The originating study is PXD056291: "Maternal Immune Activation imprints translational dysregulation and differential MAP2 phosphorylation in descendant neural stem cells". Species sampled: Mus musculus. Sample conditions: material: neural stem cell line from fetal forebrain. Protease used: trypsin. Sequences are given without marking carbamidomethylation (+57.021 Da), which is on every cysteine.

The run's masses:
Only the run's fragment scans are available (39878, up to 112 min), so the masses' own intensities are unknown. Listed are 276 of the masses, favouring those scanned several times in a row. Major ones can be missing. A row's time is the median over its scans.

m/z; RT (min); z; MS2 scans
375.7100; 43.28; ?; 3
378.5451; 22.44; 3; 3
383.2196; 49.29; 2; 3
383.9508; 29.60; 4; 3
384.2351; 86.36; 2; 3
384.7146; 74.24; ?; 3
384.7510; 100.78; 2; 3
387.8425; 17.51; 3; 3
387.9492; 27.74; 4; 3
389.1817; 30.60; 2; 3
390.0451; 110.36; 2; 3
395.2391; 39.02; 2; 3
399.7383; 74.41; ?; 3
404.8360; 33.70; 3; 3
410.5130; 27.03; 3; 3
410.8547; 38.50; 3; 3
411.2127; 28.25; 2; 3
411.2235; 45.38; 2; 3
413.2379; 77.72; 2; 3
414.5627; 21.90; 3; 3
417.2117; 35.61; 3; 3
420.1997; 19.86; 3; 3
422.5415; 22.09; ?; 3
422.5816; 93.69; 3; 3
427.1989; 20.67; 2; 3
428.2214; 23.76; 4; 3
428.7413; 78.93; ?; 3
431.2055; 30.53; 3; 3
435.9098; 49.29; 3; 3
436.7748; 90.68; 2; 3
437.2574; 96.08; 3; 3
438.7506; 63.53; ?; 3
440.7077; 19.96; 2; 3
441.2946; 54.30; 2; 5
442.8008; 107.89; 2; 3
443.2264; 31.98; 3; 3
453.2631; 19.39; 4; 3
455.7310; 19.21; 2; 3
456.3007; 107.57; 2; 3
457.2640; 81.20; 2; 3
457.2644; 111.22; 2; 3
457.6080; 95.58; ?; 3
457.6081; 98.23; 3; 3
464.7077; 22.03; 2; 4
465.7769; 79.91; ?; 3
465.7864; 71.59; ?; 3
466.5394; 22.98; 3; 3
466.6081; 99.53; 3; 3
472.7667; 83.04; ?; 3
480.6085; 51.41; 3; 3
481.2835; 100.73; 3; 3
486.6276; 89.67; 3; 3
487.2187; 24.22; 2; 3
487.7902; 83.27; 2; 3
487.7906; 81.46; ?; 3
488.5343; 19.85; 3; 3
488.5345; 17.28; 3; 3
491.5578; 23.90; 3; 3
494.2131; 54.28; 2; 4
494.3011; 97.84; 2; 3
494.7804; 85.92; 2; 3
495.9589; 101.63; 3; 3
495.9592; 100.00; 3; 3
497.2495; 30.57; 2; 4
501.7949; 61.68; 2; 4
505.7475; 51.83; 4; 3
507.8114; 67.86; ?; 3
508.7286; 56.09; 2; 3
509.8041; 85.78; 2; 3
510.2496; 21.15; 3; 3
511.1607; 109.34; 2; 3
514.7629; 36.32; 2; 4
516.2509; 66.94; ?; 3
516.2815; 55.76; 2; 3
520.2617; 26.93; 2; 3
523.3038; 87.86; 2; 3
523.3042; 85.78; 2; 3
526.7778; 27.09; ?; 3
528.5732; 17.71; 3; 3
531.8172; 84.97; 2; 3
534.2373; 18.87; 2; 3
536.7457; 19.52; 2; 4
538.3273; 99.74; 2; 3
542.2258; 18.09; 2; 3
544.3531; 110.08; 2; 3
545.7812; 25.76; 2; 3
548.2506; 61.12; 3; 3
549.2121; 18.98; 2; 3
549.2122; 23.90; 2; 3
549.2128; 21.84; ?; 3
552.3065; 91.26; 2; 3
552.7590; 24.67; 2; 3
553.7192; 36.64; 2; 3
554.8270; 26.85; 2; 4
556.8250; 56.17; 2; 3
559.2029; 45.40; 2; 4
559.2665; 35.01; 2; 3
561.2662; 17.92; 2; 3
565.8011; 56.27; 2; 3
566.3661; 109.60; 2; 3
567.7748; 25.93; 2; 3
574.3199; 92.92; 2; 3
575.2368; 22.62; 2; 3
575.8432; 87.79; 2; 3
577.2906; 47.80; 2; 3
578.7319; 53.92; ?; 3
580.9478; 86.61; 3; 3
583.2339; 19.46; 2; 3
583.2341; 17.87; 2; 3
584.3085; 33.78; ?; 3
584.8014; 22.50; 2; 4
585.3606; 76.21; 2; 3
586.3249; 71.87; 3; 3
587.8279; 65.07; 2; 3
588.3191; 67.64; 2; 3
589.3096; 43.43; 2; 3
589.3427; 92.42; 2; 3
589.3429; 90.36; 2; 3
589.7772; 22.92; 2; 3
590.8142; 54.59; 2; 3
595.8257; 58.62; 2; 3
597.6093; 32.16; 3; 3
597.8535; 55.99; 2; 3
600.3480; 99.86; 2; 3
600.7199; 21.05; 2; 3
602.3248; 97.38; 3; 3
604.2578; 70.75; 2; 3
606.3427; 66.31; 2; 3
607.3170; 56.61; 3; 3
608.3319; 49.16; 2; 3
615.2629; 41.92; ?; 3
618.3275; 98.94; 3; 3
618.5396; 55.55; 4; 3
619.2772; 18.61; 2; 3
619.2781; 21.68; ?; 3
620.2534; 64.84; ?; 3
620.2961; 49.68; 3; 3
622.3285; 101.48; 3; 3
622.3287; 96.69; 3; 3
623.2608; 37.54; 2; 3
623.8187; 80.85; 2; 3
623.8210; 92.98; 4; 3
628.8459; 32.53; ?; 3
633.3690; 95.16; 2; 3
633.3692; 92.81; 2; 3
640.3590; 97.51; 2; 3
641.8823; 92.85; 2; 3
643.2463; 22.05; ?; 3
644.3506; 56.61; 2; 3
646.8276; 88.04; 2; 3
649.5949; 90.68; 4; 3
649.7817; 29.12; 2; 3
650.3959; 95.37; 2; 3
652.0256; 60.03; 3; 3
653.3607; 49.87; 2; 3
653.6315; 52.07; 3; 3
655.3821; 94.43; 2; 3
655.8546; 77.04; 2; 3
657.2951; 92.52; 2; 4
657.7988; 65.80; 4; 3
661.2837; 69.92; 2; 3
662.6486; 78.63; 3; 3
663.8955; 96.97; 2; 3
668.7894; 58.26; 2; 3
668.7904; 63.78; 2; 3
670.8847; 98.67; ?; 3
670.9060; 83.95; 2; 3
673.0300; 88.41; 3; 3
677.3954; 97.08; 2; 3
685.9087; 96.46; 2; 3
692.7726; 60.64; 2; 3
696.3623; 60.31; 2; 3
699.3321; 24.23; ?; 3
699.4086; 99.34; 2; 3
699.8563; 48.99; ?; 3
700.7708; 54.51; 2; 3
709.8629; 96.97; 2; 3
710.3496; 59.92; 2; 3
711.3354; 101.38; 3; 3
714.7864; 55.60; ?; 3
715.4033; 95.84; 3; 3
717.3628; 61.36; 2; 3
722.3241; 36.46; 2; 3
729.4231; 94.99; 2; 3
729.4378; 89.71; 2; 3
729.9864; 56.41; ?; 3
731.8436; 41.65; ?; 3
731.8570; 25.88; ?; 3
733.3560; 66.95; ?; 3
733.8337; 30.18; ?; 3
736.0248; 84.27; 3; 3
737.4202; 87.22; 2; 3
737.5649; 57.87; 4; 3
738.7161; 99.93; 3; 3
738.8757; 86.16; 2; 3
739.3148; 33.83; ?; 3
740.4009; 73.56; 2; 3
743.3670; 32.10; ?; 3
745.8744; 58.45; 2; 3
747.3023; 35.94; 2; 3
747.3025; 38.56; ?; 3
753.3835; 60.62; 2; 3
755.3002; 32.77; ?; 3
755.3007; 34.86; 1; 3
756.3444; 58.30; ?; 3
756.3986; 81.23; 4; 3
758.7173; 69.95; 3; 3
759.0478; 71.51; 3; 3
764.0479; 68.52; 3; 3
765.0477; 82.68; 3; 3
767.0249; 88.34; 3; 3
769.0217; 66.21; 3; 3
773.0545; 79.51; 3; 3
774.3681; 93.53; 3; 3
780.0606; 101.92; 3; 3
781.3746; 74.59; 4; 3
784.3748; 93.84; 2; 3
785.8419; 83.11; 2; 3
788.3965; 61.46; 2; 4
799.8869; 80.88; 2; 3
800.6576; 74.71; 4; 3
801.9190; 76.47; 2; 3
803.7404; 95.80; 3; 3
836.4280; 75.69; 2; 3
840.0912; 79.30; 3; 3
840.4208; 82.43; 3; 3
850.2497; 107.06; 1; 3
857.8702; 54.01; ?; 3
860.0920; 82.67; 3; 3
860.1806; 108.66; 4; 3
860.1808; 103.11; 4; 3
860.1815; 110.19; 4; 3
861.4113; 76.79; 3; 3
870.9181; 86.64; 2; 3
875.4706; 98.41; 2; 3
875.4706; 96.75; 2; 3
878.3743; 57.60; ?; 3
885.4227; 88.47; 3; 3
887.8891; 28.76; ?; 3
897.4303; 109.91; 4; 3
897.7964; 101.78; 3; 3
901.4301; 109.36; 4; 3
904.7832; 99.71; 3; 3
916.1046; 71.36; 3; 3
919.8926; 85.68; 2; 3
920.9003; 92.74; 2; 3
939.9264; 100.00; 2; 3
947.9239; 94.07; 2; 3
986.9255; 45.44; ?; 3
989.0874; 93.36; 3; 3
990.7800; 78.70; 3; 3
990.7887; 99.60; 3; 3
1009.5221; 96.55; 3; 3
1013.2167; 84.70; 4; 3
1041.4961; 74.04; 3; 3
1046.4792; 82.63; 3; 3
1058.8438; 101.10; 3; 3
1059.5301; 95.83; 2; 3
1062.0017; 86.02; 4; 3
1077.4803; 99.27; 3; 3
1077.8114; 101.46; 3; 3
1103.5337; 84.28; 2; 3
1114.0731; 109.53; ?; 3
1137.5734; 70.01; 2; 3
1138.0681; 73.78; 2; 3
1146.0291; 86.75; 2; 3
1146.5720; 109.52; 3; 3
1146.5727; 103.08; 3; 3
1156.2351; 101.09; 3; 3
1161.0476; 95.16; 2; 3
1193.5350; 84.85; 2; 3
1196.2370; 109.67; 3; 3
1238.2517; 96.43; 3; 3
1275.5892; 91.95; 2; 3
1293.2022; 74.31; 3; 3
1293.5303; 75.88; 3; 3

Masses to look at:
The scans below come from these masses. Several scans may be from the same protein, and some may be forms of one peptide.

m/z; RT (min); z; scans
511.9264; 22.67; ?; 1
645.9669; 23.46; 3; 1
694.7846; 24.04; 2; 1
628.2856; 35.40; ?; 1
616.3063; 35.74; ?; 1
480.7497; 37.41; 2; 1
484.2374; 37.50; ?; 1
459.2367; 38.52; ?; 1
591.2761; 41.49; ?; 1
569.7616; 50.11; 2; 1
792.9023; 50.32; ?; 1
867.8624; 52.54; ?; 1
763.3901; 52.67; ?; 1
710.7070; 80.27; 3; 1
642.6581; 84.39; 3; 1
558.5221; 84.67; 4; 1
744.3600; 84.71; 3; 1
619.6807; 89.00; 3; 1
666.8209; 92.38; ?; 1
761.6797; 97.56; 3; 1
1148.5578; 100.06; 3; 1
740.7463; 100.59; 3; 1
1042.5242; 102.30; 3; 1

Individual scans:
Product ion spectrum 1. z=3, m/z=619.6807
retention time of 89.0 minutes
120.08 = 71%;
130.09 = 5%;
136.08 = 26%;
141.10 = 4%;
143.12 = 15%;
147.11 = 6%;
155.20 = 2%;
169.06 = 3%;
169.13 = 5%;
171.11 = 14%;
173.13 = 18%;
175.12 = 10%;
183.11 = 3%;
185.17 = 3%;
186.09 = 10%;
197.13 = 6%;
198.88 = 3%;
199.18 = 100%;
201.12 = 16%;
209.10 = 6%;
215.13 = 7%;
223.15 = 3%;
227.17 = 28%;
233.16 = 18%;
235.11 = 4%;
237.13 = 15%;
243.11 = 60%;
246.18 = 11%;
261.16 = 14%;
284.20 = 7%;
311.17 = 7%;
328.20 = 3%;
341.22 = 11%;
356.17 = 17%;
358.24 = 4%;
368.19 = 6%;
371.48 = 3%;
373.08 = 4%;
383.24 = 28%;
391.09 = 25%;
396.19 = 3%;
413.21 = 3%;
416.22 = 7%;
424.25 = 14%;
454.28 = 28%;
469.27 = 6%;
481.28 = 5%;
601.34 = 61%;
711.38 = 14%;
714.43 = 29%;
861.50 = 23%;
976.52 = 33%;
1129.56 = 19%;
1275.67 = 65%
Hits:
#1 LLGGQIGLEDFIFAHVK (probable, 95%)
Source protein: PDZ domain-containing protein GIPC1 (Gipc1, Q9Z0G0) (or a close relative)
Peak labels: F immonium = 120.08 | y1-NH3 = 130.09 | internal LG-CO = 143.12 | y1 = 147.11 | internal LG = 171.11 | internal GQ = 186.09 | a2 = 199.18 | internal AH = 209.10 | b2 = 227.17 | internal HV = 237.13 | internal GGQ = 243.11 | y2 = 246.18 | internal FI = 261.16 | b3 = 284.20 | b4 = 341.22 | internal FAH = 356.17 | y3 = 383.24 | y4 = 454.28 | b5 = 469.27 | y5 = 601.34 | y6 = 714.43 | y7 = 861.50 | y8 = 976.52 | y11 = 1275.67

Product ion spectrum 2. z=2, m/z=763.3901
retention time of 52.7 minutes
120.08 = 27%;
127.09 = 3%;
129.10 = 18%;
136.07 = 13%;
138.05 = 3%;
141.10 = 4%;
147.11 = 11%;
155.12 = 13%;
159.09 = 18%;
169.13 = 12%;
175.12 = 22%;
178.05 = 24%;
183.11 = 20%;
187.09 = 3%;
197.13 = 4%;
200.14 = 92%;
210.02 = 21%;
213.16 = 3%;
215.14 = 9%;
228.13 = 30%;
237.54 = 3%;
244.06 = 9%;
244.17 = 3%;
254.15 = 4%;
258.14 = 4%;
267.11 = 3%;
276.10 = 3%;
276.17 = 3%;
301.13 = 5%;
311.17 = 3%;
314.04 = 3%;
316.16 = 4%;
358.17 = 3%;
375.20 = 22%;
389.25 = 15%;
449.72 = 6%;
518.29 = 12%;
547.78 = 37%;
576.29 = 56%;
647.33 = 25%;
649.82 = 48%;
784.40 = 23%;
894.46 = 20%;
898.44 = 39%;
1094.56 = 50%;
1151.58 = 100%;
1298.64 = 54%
Hits:
#1 NLFGPVNHEELTR (secure, 99%)
Source protein: Cyclin-dependent kinase inhibitor 1B (Cdkn1b, P46414)
Peak labels: F immonium = 120.08 | internal PV-CO = 169.13 | y1 = 175.12 | internal PV = 197.13 | a2 = 200.14 | internal LT = 215.14 | b2 = 228.13 | internal GPV = 254.15 | internal HE = 267.11 | y2 = 276.17 | internal PVN = 311.17 | b3-NH3 = 358.17 | b3 = 375.20 | y3 = 389.25 | y7 2+ = 449.72 | y4 = 518.29 | y9 2+ = 547.78 | y10 2+ = 576.29 | y5 = 647.33 | y11 2+ = 649.82 | y6 = 784.40 | y7 = 898.44 | y9 = 1094.56 | y10 = 1151.58 | y11 = 1298.64

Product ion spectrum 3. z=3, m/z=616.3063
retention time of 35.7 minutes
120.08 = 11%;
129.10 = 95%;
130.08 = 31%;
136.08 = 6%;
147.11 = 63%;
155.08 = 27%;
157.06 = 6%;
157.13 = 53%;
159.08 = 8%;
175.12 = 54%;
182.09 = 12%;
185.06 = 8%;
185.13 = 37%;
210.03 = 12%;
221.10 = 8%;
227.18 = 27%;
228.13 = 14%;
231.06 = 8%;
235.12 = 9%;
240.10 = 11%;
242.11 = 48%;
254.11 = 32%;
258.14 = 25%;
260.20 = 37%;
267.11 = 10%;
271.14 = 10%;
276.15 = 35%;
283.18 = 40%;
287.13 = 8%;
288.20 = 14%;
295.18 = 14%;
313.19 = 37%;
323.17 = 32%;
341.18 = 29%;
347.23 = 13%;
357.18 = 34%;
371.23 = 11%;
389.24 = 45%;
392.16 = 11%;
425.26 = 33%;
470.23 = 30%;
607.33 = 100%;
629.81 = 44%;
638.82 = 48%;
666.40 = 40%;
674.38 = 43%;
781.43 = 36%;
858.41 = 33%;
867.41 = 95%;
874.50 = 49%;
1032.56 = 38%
Hits:
#1 IAEQEHTQEDLQHLR (secure, 99%)
Source protein: Microtubule-actin cross-linking factor 1, isoforms 1/2/3/4 (Macf1, Q9QXZ0)
Peak labels: a2 = 157.13 | y1 = 175.12 | b2 = 185.13 | y2 = 288.20 | internal DLQ = 357.18 | y3 = 425.26 | y10-H2O 2+ = 629.81 | y10 2+ = 638.82 | y5 = 666.40 | y6 = 781.43 | y14-H2O 2+ = 858.41 | y14 2+ = 867.41
Likely also present: QAASSLQQASLK (2+), giving y1 = 147.11 | y2 = 260.20 | b3 = 271.14 | y3 = 347.23 | y6 = 674.38 | y8 = 874.50 | y10 = 1032.56

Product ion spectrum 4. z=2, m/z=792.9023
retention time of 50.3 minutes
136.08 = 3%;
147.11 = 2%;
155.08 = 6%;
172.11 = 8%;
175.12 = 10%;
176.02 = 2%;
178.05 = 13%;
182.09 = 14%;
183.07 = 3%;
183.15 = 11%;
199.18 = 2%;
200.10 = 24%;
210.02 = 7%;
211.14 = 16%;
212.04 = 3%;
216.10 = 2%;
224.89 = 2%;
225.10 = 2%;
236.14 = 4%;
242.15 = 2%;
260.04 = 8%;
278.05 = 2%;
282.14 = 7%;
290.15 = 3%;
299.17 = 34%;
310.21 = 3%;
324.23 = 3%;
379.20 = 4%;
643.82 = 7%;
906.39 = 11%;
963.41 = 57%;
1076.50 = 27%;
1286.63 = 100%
Hits:
#1 QAVPLIGSQANSEDR (secure, 99%)
Source protein: Cyclin-dependent kinase inhibitor 1B (Cdkn1b, P46414)
Peak labels: a2 = 172.11 | y1 = 175.12 | b2-H2O = 182.09 | b2-NH3 = 183.07 | internal PL-CO = 183.15 | b2 = 200.10 | internal PL = 211.14 | internal SQ = 216.10 | b3-NH3 = 282.14 | y2 = 290.15 | b3 = 299.17 | internal VPL = 310.21 | internal PLI = 324.23 | b4-NH3 = 379.20 | y12 2+ = 643.82 | y8 = 906.39 | y9 = 963.41 | y10 = 1076.50 | y12 = 1286.63

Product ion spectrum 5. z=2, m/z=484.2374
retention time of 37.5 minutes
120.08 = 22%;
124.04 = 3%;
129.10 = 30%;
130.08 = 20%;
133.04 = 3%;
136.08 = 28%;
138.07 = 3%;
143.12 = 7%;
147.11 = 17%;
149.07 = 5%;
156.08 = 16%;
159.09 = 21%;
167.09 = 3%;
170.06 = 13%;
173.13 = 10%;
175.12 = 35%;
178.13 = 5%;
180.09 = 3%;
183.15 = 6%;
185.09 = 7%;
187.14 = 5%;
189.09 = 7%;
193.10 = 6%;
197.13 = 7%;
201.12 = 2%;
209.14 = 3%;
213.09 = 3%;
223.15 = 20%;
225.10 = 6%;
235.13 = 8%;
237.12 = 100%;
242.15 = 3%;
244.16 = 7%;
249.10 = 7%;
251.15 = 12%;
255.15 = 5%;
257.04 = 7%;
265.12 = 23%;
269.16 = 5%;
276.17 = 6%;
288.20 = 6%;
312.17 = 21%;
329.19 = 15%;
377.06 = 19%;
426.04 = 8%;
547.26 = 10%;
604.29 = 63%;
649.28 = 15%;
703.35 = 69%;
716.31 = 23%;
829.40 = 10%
Hits:
#1 TYVGSMPGR (secure, 99%)
Source protein: Lon protease homolog 2, peroxisomal (Lonp2, Q9DBN5)
Peak labels: Y immonium = 136.08 | y1 = 175.12 | a2 = 237.12 | b2 = 265.12 | y3-NH3 = 312.17 | y3 = 329.19 | y5 = 547.26 | y6 = 604.29 | y7 = 703.35

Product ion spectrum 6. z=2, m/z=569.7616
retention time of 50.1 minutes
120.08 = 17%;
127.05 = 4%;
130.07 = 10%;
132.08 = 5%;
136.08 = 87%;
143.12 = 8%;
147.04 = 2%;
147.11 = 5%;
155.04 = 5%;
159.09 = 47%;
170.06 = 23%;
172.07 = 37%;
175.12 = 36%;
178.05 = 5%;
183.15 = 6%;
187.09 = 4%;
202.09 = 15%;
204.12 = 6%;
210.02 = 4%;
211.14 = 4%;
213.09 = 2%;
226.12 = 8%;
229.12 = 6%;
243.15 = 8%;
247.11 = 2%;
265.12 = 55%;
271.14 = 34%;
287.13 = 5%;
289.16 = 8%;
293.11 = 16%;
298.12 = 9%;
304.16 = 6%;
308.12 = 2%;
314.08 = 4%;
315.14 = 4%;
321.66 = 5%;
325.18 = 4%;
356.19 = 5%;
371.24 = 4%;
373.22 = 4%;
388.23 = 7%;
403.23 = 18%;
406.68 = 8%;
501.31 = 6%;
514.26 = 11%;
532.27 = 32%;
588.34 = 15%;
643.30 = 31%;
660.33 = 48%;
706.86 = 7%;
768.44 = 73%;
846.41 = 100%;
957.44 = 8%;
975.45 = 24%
Hits:
#1 YEWQEVER (secure, 99%)
Source protein: Cyclin-dependent kinase inhibitor 1B (Cdkn1b, P46414)
Peak labels: Y immonium = 136.08 | W immonium = 159.09 | y1 = 175.12 | internal EV = 229.12 | a2 = 265.12 | y2-NH3 = 287.13 | b2 = 293.11 | y2 = 304.16 | internal WQ = 315.14 | y5-H2O 2+ = 321.66 | y3 = 403.23 | y4-H2O = 514.26 | y4 = 532.27 | y5-NH3 = 643.30 | y5 = 660.33 | y6 = 846.41 | y7-H2O = 957.44 | y7 = 975.45

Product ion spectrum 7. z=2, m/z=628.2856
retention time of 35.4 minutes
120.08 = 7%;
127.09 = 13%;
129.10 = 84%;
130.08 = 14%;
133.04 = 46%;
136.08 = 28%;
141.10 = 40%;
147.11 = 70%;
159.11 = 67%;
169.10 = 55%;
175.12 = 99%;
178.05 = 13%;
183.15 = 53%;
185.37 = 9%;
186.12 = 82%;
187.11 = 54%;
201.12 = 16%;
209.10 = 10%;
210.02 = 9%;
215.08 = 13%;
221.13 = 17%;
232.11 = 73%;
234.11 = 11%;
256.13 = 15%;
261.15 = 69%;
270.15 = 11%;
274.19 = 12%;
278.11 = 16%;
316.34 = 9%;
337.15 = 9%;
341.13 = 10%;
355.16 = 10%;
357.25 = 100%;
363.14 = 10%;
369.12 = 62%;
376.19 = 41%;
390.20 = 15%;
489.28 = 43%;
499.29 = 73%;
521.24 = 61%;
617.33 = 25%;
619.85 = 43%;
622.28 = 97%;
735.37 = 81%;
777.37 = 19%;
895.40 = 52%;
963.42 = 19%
Hits:
#1 VSSSCLTMENK (secure, 99%)
Source protein: Microtubule-actin cross-linking factor 1, isoforms 1/2/3/4 (Macf1, Q9QXZ0)
Peak labels: y1-H2O = 129.10 | C(cam) immonium = 133.04 | y1 = 147.11 | a2 = 159.11 | b2-H2O = 169.10 | b2 = 187.11 | b3-H2O = 256.13 | y2 = 261.15 | y3 = 390.20 | y4 = 521.24 | y5 = 622.28 | y6 = 735.37 | y7 = 895.40

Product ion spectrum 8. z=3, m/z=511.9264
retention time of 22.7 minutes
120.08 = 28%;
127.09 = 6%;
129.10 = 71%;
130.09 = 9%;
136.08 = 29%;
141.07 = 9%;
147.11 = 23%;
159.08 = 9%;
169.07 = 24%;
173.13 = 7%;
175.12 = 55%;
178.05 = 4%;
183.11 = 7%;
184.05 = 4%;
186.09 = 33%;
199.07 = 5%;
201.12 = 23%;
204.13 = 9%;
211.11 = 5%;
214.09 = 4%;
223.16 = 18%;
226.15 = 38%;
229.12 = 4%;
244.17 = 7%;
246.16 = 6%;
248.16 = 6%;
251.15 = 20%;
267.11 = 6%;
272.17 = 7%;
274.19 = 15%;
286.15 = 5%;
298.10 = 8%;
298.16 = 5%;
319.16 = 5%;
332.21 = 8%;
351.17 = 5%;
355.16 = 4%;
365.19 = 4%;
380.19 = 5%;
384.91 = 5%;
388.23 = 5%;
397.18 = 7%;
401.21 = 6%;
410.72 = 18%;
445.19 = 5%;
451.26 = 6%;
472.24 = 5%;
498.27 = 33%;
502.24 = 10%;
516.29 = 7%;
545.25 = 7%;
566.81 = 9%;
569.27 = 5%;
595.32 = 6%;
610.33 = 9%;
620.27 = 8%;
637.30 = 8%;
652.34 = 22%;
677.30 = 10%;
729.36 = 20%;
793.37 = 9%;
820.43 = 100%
Hits:
#1 ANESSPKPAGPPPER (secure, 99%)
Source protein: Allograft inflammatory factor 1-like (Aif1l, Q9EQX4)
Peak labels: y1 = 175.12 | b2 = 186.09 | y2-H2O = 286.15 | b3-NH3 = 298.10 | y5 2+ = 298.16 | y3 = 401.21 | y8 2+ = 410.72 | y4 = 498.27 | y11 2+ = 566.81 | y5 = 595.32 | y12 2+ = 610.33 | y6 = 652.34 | b8-H2O = 793.37 | y8 = 820.43

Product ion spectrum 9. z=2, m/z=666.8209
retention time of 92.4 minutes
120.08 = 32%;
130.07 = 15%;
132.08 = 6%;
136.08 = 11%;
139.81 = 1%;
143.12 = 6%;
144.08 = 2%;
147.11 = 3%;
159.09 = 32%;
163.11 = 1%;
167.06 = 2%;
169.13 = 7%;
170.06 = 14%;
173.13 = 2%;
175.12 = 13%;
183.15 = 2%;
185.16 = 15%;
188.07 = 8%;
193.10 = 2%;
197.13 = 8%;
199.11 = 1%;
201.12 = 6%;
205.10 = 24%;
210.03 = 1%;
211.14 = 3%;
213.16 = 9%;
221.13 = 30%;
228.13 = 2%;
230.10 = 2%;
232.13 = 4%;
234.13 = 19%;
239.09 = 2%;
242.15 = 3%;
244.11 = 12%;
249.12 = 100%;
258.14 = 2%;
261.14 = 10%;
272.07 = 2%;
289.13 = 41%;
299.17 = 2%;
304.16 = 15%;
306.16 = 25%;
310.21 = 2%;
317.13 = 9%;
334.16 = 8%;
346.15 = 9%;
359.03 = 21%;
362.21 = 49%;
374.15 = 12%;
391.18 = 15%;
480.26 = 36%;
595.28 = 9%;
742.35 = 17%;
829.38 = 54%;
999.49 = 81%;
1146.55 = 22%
Hits:
#1 WFGISFDTFGR (secure, 99%)
Source protein: Methionine--tRNA ligase, cytoplasmic (Mars1, Q68FL6)
Peak labels: F immonium = 120.08 | W immonium = 159.09 | internal IS-CO = 173.13 | y1 = 175.12 | internal IS = 201.12 | internal FG = 205.10 | internal TF-CO = 221.13 | internal TF = 249.12 | internal GIS = 258.14 | a2 = 306.16 | b2 = 334.16 | b3 = 391.18 | y4 = 480.26 | y5 = 595.28 | y6 = 742.35 | y7 = 829.38 | y9 = 999.49 | y10 = 1146.55

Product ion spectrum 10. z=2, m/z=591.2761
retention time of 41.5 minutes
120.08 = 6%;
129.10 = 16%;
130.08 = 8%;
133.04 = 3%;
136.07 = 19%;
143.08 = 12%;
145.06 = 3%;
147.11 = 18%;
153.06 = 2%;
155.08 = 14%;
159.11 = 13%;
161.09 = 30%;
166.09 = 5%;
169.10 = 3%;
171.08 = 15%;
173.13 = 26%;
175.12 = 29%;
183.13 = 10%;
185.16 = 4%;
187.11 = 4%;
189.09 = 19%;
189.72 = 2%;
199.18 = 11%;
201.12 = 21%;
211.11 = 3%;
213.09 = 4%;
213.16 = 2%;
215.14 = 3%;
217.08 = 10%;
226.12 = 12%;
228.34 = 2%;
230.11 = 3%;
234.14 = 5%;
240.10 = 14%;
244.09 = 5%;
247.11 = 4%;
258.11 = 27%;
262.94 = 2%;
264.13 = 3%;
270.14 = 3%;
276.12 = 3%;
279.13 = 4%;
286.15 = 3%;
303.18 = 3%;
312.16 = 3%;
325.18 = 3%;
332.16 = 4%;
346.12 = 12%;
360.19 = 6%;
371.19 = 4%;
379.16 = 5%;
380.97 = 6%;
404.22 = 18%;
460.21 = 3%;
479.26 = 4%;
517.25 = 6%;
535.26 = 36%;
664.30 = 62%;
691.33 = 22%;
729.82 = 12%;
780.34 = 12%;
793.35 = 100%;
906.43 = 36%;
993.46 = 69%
Hits:
#1 TSSLEEMTQR (secure, 99%)
Source protein: Microtubule-actin cross-linking factor 1, isoforms 1/2/3/4 (Macf1, Q9QXZ0)
Peak labels: a2 = 161.09 | b2-H2O = 171.08 | internal SL-CO = 173.13 | y1 = 175.12 | b2 = 189.09 | internal SL = 201.12 | internal TQ = 230.11 | b3-H2O = 258.11 | b3 = 276.12 | y2-NH3 = 286.15 | y2 = 303.18 | b4-H2O = 371.19 | y3 = 404.22 | y4-H2O = 517.25 | y4 = 535.26 | y5 = 664.30 | y6 = 793.35 | y7 = 906.43 | y8 = 993.46

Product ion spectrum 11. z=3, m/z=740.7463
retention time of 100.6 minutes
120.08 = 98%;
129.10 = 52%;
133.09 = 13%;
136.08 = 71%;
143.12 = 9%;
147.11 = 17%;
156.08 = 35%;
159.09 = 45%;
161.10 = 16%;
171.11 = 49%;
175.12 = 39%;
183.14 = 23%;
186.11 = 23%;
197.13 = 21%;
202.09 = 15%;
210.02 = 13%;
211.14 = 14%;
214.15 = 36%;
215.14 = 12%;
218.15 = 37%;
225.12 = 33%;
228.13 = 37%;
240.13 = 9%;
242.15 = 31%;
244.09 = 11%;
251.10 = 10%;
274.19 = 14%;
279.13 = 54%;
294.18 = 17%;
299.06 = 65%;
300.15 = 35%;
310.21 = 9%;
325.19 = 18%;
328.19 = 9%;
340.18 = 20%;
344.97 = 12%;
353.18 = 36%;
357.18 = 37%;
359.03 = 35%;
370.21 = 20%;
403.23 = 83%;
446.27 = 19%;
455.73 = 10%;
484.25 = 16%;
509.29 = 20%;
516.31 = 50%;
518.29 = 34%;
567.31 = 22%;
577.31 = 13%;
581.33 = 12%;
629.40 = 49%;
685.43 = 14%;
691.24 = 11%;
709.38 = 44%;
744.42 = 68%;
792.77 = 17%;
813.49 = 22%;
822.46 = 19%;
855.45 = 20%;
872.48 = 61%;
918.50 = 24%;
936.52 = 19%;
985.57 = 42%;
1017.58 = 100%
Hits:
#1 QIQPLELNVAELQDLLGQAK (secure, 99%)
Source protein: Microtubule-actin cross-linking factor 1, isoforms 1/2/3/4 (Macf1, Q9QXZ0)
Peak labels: y1-H2O = 129.10 | internal VA-CO = 143.12 | y1 = 147.11 | internal VA = 171.11 | internal PL = 211.14 | a2 = 214.15 | y2 = 218.15 | b2-NH3 = 225.12 | internal LN = 228.13 | b2 = 242.15 | internal QD = 244.09 | internal VAE = 300.15 | y3-H2O = 328.19 | internal PLE = 340.18 | b3-NH3 = 353.18 | internal ELN = 357.18 | b3 = 370.21 | y4 = 403.23 | y5 = 516.31 | internal PLELN = 567.31 | y6 = 629.40 | b6 = 709.38 | y7 = 744.42 | b7 = 822.46 | y8-NH3 = 855.45 | y8 = 872.48 | b8-H2O = 918.50 | b8 = 936.52 | y9 = 985.57

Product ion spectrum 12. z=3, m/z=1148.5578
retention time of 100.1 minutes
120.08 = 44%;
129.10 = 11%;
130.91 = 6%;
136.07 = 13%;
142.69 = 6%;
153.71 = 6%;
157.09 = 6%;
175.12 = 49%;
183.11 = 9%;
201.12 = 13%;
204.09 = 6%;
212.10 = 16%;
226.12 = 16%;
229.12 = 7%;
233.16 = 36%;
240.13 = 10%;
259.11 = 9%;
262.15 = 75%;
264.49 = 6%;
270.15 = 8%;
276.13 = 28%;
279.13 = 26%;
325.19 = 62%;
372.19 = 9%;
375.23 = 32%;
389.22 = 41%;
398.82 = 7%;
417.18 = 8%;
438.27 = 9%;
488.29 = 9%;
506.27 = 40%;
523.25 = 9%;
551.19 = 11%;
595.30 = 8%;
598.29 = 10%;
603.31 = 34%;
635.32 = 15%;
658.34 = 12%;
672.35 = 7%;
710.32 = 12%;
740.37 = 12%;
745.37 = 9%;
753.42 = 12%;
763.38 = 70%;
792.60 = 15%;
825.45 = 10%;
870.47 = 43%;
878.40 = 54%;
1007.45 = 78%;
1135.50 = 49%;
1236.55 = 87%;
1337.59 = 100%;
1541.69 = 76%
Hits:
#1 LFQVSTLDAALSGNLSGVEGFTTQEDQEMLSR (probable, 90%)
Source protein: DNA replication licensing factor MCM5 (Mcm5, P49718)
Peak labels: F immonium = 120.08 | y1 = 175.12 | internal LS-H2O = 183.11 | internal LS = 201.12 | internal LD = 229.12 | a2 = 233.16 | internal SGN = 259.11 | y2 = 262.15 | internal FQ = 276.13 | b3-NH3 = 372.19 | y3 = 375.23 | b3 = 389.22 | b4 = 488.29 | y4 = 506.27 | y5 = 635.32 | y6-H2O = 745.37 | y6 = 763.38 | y7 = 878.40 | y8 = 1007.45 | y9 = 1135.50 | y10 = 1236.55 | y11 = 1337.59 | y13 = 1541.69

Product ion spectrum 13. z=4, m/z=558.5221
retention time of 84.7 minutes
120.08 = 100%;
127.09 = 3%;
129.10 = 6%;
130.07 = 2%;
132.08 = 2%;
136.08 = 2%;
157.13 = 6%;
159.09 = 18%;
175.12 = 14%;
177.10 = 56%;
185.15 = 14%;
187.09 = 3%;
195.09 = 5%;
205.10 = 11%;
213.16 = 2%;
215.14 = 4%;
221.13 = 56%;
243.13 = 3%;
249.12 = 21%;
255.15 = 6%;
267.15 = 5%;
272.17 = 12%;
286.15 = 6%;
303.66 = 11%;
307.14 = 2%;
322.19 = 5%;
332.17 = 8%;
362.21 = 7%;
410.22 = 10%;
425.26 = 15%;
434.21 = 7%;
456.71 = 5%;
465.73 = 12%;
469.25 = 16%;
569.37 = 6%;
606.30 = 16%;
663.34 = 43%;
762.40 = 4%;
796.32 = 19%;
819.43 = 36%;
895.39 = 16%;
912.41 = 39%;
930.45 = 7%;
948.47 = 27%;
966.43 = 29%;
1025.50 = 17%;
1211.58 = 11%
Hits:
#1 GFFFDRDDVALEGVGHFFR (secure, 99%)
Source protein: Ferritin light chain 1 (Ftl1, P29391)
Peak labels: F immonium = 120.08 | y1 = 175.12 | a2 = 177.10 | b2-H2O = 187.09 | internal GH = 195.09 | b2 = 205.10 | internal LE-CO = 215.14 | internal LE = 243.13 | y4 2+ = 303.66 | y2 = 322.19 | y5 2+ = 332.17 | y7 2+ = 410.22 | y8-H2O 2+ = 465.73 | y3 = 469.25 | y5 = 663.34 | y6 = 762.40 | y7 = 819.43 | y8-H2O = 930.45 | y8 = 948.47

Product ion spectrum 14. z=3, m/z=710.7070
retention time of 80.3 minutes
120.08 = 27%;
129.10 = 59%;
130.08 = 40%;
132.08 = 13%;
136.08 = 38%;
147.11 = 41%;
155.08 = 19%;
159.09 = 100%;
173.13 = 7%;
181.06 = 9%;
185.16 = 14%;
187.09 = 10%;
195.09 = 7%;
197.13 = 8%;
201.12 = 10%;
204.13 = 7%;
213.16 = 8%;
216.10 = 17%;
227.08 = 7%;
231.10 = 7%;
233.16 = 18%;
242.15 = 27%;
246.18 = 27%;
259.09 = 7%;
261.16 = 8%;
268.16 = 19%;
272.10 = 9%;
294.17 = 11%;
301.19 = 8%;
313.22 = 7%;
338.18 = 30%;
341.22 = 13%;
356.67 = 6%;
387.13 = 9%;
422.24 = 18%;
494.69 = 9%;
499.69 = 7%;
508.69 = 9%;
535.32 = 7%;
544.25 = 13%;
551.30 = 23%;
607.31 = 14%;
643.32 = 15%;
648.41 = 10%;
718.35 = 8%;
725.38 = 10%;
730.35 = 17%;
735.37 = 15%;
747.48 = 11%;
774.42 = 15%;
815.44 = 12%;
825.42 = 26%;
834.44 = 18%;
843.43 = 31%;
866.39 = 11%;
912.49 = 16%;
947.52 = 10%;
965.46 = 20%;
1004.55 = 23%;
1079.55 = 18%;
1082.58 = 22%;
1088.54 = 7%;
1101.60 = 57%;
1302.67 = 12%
Hits:
#1 HGVSYVSLWPGLVQTEMVK (secure, 99%)
Source protein: Dehydrogenase/reductase SDR family member 1 (Dhrs1, Q99L04)
Peak labels: y1-H2O = 129.10 | Y immonium = 136.08 | y1 = 147.11 | internal PG = 155.08 | W immonium = 159.09 | internal SL-CO = 173.13 | internal LV-CO = 185.16 | b2 = 195.09 | internal SL = 201.12 | internal LV = 213.16 | internal TE = 231.10 | y2 = 246.18 | internal PGL = 268.16 | internal LVQ = 341.22 | b7-H2O 2+ = 356.67 | b5 = 544.25 | y10 2+ = 551.30 | y5 = 607.31 | b6 = 643.32 | y6-NH3 = 718.35 | b7 = 730.35 | y6 = 735.37 | a8 = 815.44 | b8-H2O = 825.42 | y7 = 834.44 | b8 = 843.43 | y8 = 947.52 | y9 = 1004.55 | y10 = 1101.60

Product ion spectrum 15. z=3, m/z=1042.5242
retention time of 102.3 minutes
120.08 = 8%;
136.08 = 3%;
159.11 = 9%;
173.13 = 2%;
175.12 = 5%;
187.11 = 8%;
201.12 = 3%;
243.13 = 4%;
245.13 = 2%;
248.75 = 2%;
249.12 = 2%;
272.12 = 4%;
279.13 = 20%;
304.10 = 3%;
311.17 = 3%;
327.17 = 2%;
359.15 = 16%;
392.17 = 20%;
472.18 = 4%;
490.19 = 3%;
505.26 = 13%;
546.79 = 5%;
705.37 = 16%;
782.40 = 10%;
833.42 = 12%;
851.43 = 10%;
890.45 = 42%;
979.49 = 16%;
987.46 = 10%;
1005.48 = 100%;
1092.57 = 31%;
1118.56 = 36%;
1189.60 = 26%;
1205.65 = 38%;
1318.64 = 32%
Hits:
#1 EGSVIDHIQLISVGDMIEAIN(+0.98)GQSLLGCR (secure, 98%)
Source protein: PDZ domain-containing protein GIPC1 (Gipc1, Q9Z0G0)
Peak labels: internal IS-CO = 173.13 | y1 = 175.12 | internal SV = 187.11 | internal IS = 201.12 | internal IE = 243.13 | internal MI = 245.13 | internal VGD = 272.12 | internal GDM = 304.10 | internal SVGD = 359.15 | y3 = 392.17 | y4 = 505.26 | b10 2+ = 546.79 | y6 = 705.37 | b15 2+ = 782.40 | y7 = 833.42 | b8 = 851.43 | y8 = 890.45 | b9 = 979.49 | y9-H2O = 987.46 | y9 = 1005.48 | b10 = 1092.57 | y10 = 1118.56 | y11 = 1189.60 | b11 = 1205.65 | y12 = 1318.64

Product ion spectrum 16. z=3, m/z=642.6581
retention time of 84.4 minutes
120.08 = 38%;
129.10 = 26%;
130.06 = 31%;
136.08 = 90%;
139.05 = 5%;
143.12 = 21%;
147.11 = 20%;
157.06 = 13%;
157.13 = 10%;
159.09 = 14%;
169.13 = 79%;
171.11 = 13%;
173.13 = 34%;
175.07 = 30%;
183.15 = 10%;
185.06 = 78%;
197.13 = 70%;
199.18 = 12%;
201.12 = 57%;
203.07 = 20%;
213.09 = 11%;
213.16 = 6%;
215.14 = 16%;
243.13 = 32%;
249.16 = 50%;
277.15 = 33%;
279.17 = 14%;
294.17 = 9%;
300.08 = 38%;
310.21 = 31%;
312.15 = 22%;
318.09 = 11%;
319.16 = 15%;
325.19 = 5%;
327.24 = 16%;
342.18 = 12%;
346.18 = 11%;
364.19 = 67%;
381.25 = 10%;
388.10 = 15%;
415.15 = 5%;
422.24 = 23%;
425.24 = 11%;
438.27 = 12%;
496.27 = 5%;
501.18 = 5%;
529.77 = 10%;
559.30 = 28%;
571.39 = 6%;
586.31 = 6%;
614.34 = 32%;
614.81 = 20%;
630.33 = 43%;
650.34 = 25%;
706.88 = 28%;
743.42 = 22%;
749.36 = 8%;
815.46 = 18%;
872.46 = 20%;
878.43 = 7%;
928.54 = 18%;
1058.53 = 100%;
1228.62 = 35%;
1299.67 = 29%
Hits:
#1 DSDPVLAGIGEEIAHFQK (secure, 99%)
Source protein: Nuclear pore complex protein Nup214 (Nup214, Q80U93)
Peak labels: F immonium = 120.08 | y1-H2O = 129.10 | y1 = 147.11 | a2 = 175.07 | b2-H2O = 185.06 | b2 = 203.07 | b3-H2O = 300.08 | internal PVL = 310.21 | internal DPV = 312.15 | b3 = 318.09 | internal PVLA = 381.25 | b4 = 415.15 | y3 = 422.24 | internal DPVL = 425.24 | internal PVLAG = 438.27 | y9 2+ = 529.77 | y4 = 559.30 | y10 2+ = 586.31 | y11 2+ = 614.81 | y5 = 630.33 | y12 2+ = 650.34 | y13 2+ = 706.88 | y6 = 743.42 | y7 = 872.46 | y9 = 1058.53 | y11 = 1228.62 | y12 = 1299.67

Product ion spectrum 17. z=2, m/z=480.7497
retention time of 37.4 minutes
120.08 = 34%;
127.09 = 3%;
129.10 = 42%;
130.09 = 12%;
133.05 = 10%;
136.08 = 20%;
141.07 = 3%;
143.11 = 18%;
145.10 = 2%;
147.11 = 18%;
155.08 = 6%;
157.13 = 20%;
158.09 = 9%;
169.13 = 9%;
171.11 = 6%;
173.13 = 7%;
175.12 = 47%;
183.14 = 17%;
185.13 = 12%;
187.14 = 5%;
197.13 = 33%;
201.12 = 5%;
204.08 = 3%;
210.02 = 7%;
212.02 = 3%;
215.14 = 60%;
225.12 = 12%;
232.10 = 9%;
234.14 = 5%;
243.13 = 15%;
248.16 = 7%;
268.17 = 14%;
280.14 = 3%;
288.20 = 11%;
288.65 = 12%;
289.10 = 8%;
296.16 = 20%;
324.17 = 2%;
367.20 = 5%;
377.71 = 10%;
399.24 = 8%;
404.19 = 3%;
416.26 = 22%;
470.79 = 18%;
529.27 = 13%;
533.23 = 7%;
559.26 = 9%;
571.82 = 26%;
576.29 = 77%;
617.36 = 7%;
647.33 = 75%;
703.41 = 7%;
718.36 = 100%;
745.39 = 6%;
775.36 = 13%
Hits:
#1 ELAACQLR (secure, 99%)
Source protein: Kinesin-1 heavy chain (Kif5b, Q61768)
Peak labels: internal LA-CO = 157.13 | y1-NH3 = 158.09 | y1 = 175.12 | internal LA = 185.13 | a2 = 215.14 | b2-H2O = 225.12 | b2 = 243.13 | y4-NH3 2+ = 280.14 | y2 = 288.20 | y4 2+ = 288.65 | internal CQ = 289.10 | b3-H2O = 296.16 | y5 2+ = 324.17 | b4-H2O = 367.20 | y3-NH3 = 399.24 | y3 = 416.26 | y4-NH3 = 559.26 | y4 = 576.29 | y5 = 647.33 | y6 = 718.36

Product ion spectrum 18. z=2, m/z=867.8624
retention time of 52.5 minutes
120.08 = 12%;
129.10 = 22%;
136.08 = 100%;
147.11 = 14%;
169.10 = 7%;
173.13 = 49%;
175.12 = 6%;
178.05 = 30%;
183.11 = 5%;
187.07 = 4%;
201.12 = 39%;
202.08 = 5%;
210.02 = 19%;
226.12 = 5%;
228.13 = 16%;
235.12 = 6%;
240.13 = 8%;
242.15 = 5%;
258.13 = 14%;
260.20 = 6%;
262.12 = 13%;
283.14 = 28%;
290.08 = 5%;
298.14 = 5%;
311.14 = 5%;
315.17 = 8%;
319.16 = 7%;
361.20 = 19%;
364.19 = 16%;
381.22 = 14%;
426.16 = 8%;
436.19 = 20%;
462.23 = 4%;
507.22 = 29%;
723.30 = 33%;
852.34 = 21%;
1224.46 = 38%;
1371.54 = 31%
Hits:
#1 SLYFDEQESEACEK (secure, 99%)
Source protein: Ubiquitin carboxyl-terminal hydrolase 4 (Usp4, P35123)
Peak labels: F immonium = 120.08 | y1-H2O = 129.10 | Y immonium = 136.08 | y1 = 147.11 | a2 = 173.13 | b2-H2O = 183.11 | b2 = 201.12 | internal YF-CO = 283.14 | internal CE = 290.08 | internal YF = 311.14 | b3 = 364.19 | internal YFD = 426.16 | y3 = 436.19 | y4 = 507.22 | y6 = 723.30 | y7 = 852.34 | y10 = 1224.46 | y11 = 1371.54

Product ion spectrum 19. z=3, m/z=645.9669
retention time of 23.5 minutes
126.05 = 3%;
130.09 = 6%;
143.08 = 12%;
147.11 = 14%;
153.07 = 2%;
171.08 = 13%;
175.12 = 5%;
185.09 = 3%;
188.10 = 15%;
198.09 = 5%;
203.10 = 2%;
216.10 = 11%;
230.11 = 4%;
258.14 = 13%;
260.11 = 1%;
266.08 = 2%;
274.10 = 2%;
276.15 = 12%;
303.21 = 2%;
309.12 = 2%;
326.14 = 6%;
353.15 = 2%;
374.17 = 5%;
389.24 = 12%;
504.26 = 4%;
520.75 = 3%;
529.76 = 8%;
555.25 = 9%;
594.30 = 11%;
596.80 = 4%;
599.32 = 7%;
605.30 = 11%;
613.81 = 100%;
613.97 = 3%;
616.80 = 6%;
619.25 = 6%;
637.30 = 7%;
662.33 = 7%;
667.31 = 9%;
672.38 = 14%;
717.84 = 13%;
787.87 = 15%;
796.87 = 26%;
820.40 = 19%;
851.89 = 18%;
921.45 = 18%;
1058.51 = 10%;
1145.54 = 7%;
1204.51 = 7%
Hits:
#1 NTQGTTTSSHTSASADIEK (secure, 99%)
Source protein: Microtubule-actin cross-linking factor 1, isoforms 1/2/3/4 (Macf1, Q9QXZ0)
Peak labels: y1-NH3 = 130.09 | y1 = 147.11 | internal TT-H2O = 185.09 | a2 = 188.10 | b2-H2O = 198.09 | internal TT = 203.10 | b2 = 216.10 | internal TQ = 230.11 | y2-H2O = 258.14 | internal SAD = 274.10 | y2 = 276.15 | b3-H2O = 326.14 | y3 = 389.24 | y4 = 504.26 | y10-H2O 2+ = 520.75 | y10 2+ = 529.76 | y12 2+ = 616.80 | y6 = 662.33 | y13 2+ = 667.31 | y14 2+ = 717.84 | y16-H2O 2+ = 787.87 | y16 2+ = 796.87 | y8 = 820.40 | y17-H2O 2+ = 851.89 | y9 = 921.45 | y10 = 1058.51 | y11 = 1145.54

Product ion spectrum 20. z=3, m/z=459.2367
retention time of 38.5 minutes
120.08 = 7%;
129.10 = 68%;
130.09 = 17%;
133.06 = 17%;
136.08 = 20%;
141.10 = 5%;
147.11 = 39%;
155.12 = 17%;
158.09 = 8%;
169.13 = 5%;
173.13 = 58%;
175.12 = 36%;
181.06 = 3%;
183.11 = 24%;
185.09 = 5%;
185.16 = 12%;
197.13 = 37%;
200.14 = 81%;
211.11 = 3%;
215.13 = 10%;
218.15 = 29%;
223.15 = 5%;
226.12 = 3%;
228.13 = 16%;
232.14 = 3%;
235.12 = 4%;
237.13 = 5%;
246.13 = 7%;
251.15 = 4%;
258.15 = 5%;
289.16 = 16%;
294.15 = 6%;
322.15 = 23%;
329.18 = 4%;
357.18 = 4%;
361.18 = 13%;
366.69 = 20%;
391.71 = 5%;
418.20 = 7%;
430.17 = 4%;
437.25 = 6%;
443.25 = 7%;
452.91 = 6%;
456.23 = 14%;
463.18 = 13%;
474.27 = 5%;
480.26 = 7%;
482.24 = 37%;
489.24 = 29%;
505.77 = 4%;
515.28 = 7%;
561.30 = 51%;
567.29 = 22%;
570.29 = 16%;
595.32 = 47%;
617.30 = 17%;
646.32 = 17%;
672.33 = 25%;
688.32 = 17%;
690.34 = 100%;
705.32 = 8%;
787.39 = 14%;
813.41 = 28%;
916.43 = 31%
Hits:
#1 KATVDMLQAEGGR (secure, 98%)
Source protein: Microtubule-actin cross-linking factor 1, isoforms 1/2/3/4 (Macf1, Q9QXZ0)
Peak labels: y1-NH3 = 158.09 | y1 = 175.12 | b2-NH3 = 183.11 | b2 = 200.14 | y2 = 232.14 | b5 2+ = 258.15 | y3 = 289.16 | y7-NH3 2+ = 357.18 | y4 = 418.20 | y5 = 489.24 | b5 = 515.28 | y6 = 617.30 | b6 = 646.32

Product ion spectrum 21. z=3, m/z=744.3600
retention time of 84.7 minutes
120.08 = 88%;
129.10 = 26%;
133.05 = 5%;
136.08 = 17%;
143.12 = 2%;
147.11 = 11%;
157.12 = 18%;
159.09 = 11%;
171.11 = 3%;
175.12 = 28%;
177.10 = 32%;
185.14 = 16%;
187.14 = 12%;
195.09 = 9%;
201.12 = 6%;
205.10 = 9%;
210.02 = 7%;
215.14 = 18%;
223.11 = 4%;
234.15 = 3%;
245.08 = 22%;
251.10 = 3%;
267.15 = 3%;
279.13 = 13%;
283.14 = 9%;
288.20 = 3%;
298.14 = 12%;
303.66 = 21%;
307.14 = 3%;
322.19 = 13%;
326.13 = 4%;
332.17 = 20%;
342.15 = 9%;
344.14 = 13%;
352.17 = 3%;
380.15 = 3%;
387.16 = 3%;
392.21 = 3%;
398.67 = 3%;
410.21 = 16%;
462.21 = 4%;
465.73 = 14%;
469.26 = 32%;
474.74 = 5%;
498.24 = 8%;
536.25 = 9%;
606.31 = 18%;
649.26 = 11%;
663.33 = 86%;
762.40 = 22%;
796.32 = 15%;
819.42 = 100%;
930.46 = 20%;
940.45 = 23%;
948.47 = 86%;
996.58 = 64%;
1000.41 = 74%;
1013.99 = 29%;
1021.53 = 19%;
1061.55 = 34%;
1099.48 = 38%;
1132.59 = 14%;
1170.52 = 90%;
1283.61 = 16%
Same neutral mass as scan 13, at another charge and at about the same time. The peaks in common include scan 13's y3, y4 2+, y5, y5 2+, y6, y7, y7 2+ and y8.
Hits:
#1 GFFFDRDDVALEGVGHFFR (secure, 99%)
Source protein: Ferritin light chain 1 (Ftl1, P29391)
Peak labels: F immonium = 120.08 | internal VA-CO = 143.12 | internal VA = 171.11 | y1 = 175.12 | a2 = 177.10 | internal GH = 195.09 | b2 = 205.10 | y4 2+ = 303.66 | y2 = 322.19 | y5 2+ = 332.17 | internal GHF = 342.15 | b3 = 352.17 | internal DRD = 387.16 | y7 2+ = 410.21 | y8-H2O 2+ = 465.73 | y3 = 469.26 | y8 2+ = 474.74 | y4 = 606.31 | y5 = 663.33 | y6 = 762.40 | y7 = 819.42 | y8-H2O = 930.46 | y16 2+ = 940.45 | y8 = 948.47 | b8 = 1000.41 | y17 2+ = 1013.99 | y9 = 1061.55 | b9 = 1099.48 | y10 = 1132.59 | b10 = 1170.52 | b11 = 1283.61

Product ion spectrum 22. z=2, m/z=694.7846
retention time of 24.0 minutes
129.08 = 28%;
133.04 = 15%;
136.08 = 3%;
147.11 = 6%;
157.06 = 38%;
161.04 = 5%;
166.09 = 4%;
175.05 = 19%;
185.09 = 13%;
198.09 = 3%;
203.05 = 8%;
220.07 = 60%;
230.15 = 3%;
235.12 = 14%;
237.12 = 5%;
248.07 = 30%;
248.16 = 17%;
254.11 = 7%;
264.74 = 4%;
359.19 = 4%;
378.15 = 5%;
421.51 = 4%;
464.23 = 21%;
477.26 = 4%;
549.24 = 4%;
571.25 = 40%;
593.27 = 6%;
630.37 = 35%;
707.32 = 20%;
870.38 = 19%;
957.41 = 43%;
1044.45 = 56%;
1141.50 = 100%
Hits:
#1 CSPSSYNESETK (secure, 99%)
Source protein: Kinesin-1 heavy chain (Kif5b, Q61768)
Peak labels: a1 = 133.04 | Y immonium = 136.08 | y1 = 147.11 | internal SP = 185.09 | a2 = 220.07 | y2-H2O = 230.15 | b2 = 248.07 | y2 = 248.16 | y3-H2O = 359.19 | y4 = 464.23 | y10 2+ = 571.25 | y5 = 593.27 | y6 = 707.32 | y7 = 870.38 | y8 = 957.41 | y9 = 1044.45 | y10 = 1141.50

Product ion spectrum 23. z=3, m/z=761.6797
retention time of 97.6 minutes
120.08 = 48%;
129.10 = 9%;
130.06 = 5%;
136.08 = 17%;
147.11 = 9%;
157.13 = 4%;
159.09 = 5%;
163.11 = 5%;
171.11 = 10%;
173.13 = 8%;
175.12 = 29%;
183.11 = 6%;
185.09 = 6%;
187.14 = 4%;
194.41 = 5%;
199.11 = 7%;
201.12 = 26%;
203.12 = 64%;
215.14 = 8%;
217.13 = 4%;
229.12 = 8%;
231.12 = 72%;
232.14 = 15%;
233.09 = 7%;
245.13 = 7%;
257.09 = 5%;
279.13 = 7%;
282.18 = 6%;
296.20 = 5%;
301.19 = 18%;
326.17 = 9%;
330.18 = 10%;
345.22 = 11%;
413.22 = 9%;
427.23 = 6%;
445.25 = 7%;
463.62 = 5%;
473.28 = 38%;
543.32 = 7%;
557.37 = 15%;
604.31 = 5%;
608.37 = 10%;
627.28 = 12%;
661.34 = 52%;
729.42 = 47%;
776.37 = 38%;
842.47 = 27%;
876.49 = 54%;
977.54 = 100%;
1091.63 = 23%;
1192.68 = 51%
Hits:
#1 EMFSQLADLDDELDGMGAIGR (probable, 90%)
Source protein: Microtubule-actin cross-linking factor 1, isoforms 1/2/3/4 (Macf1, Q9QXZ0)
Peak labels: F immonium = 120.08 | y1 = 175.12 | y2 = 232.14 | a2 = 233.09 | y3 = 345.22 | y5 = 473.28 | y6 = 604.31 | y7 = 661.34 | y8 = 776.37
Likely also present: MVVTLTFGDIVAVR (2+), giving b2 = 231.12 | b3 = 330.18 | y5 = 557.37 | y7 = 729.42 | y8 = 876.49 | y9 = 977.54

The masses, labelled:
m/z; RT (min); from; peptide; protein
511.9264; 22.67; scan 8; ANESSPKPAGPPPER; Aif1l
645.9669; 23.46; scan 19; NTQGTTTSSHTSASADIEK; Macf1
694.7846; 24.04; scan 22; CSPSSYNESETK; Kif5b
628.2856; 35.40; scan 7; VSSSCLTMENK; Macf1
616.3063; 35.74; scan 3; IAEQEHTQEDLQHLR; Macf1
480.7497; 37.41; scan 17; ELAACQLR; Kif5b
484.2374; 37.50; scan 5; TYVGSMPGR; Lonp2
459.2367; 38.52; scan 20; KATVDMLQAEGGR; Macf1
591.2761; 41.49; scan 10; TSSLEEMTQR; Macf1
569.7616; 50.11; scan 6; YEWQEVER; Cdkn1b
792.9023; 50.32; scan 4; QAVPLIGSQANSEDR; Cdkn1b
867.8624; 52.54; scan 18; SLYFDEQESEACEK; Usp4
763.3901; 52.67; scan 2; NLFGPVNHEELTR; Cdkn1b
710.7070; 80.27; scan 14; HGVSYVSLWPGLVQTEMVK; Dhrs1
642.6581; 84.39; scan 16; DSDPVLAGIGEEIAHFQK; Nup214
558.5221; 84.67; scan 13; GFFFDRDDVALEGVGHFFR; Ftl1
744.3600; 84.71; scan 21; GFFFDRDDVALEGVGHFFR; Ftl1
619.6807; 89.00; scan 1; LLGGQIGLEDFIFAHVK; Gipc1 (or a close relative)
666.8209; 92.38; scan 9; WFGISFDTFGR; Mars1
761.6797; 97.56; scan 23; EMFSQLADLDDELDGMGAIGR; Macf1
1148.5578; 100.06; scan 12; LFQVSTLDAALSGNLSGVEGFTTQEDQEMLSR; Mcm5
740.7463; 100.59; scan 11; QIQPLELNVAELQDLLGQAK; Macf1
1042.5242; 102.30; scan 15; EGSVIDHIQLISVGDMIEAIN(+0.98)GQSLLGCR; Gipc1

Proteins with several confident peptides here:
- Scans 1 and 15: 2 peptides of PDZ domain-containing protein GIPC1 (Gipc1, Q9Z0G0). These scans cover residues 112-128 and 162-190 of its 333 residues. 1 of the peptides could also come from a close relative.
- Scans 2, 4 and 6: 3 peptides of Cyclin-dependent kinase inhibitor 1B (Cdkn1b, P46414). These scans cover residues 31-43, 74-81 and 114-128 of its 197 residues.
- Scans 3, 7, 10, 11, 19, 20 and 23: 7 peptides of Microtubule-actin cross-linking factor 1, isoforms 1/2/3/4 (Macf1, Q9QXZ0). These scans cover residues 1091-1105, 1444-1462, 3351-3370, 4966-4975, 5071-5081, 5094-5114 and 5357-5369 of its 7354 residues.
- Scans 17 and 22: 2 peptides of Kinesin-1 heavy chain (Kif5b, Q61768). These scans cover residues 302-313 and 628-635 of its 963 residues.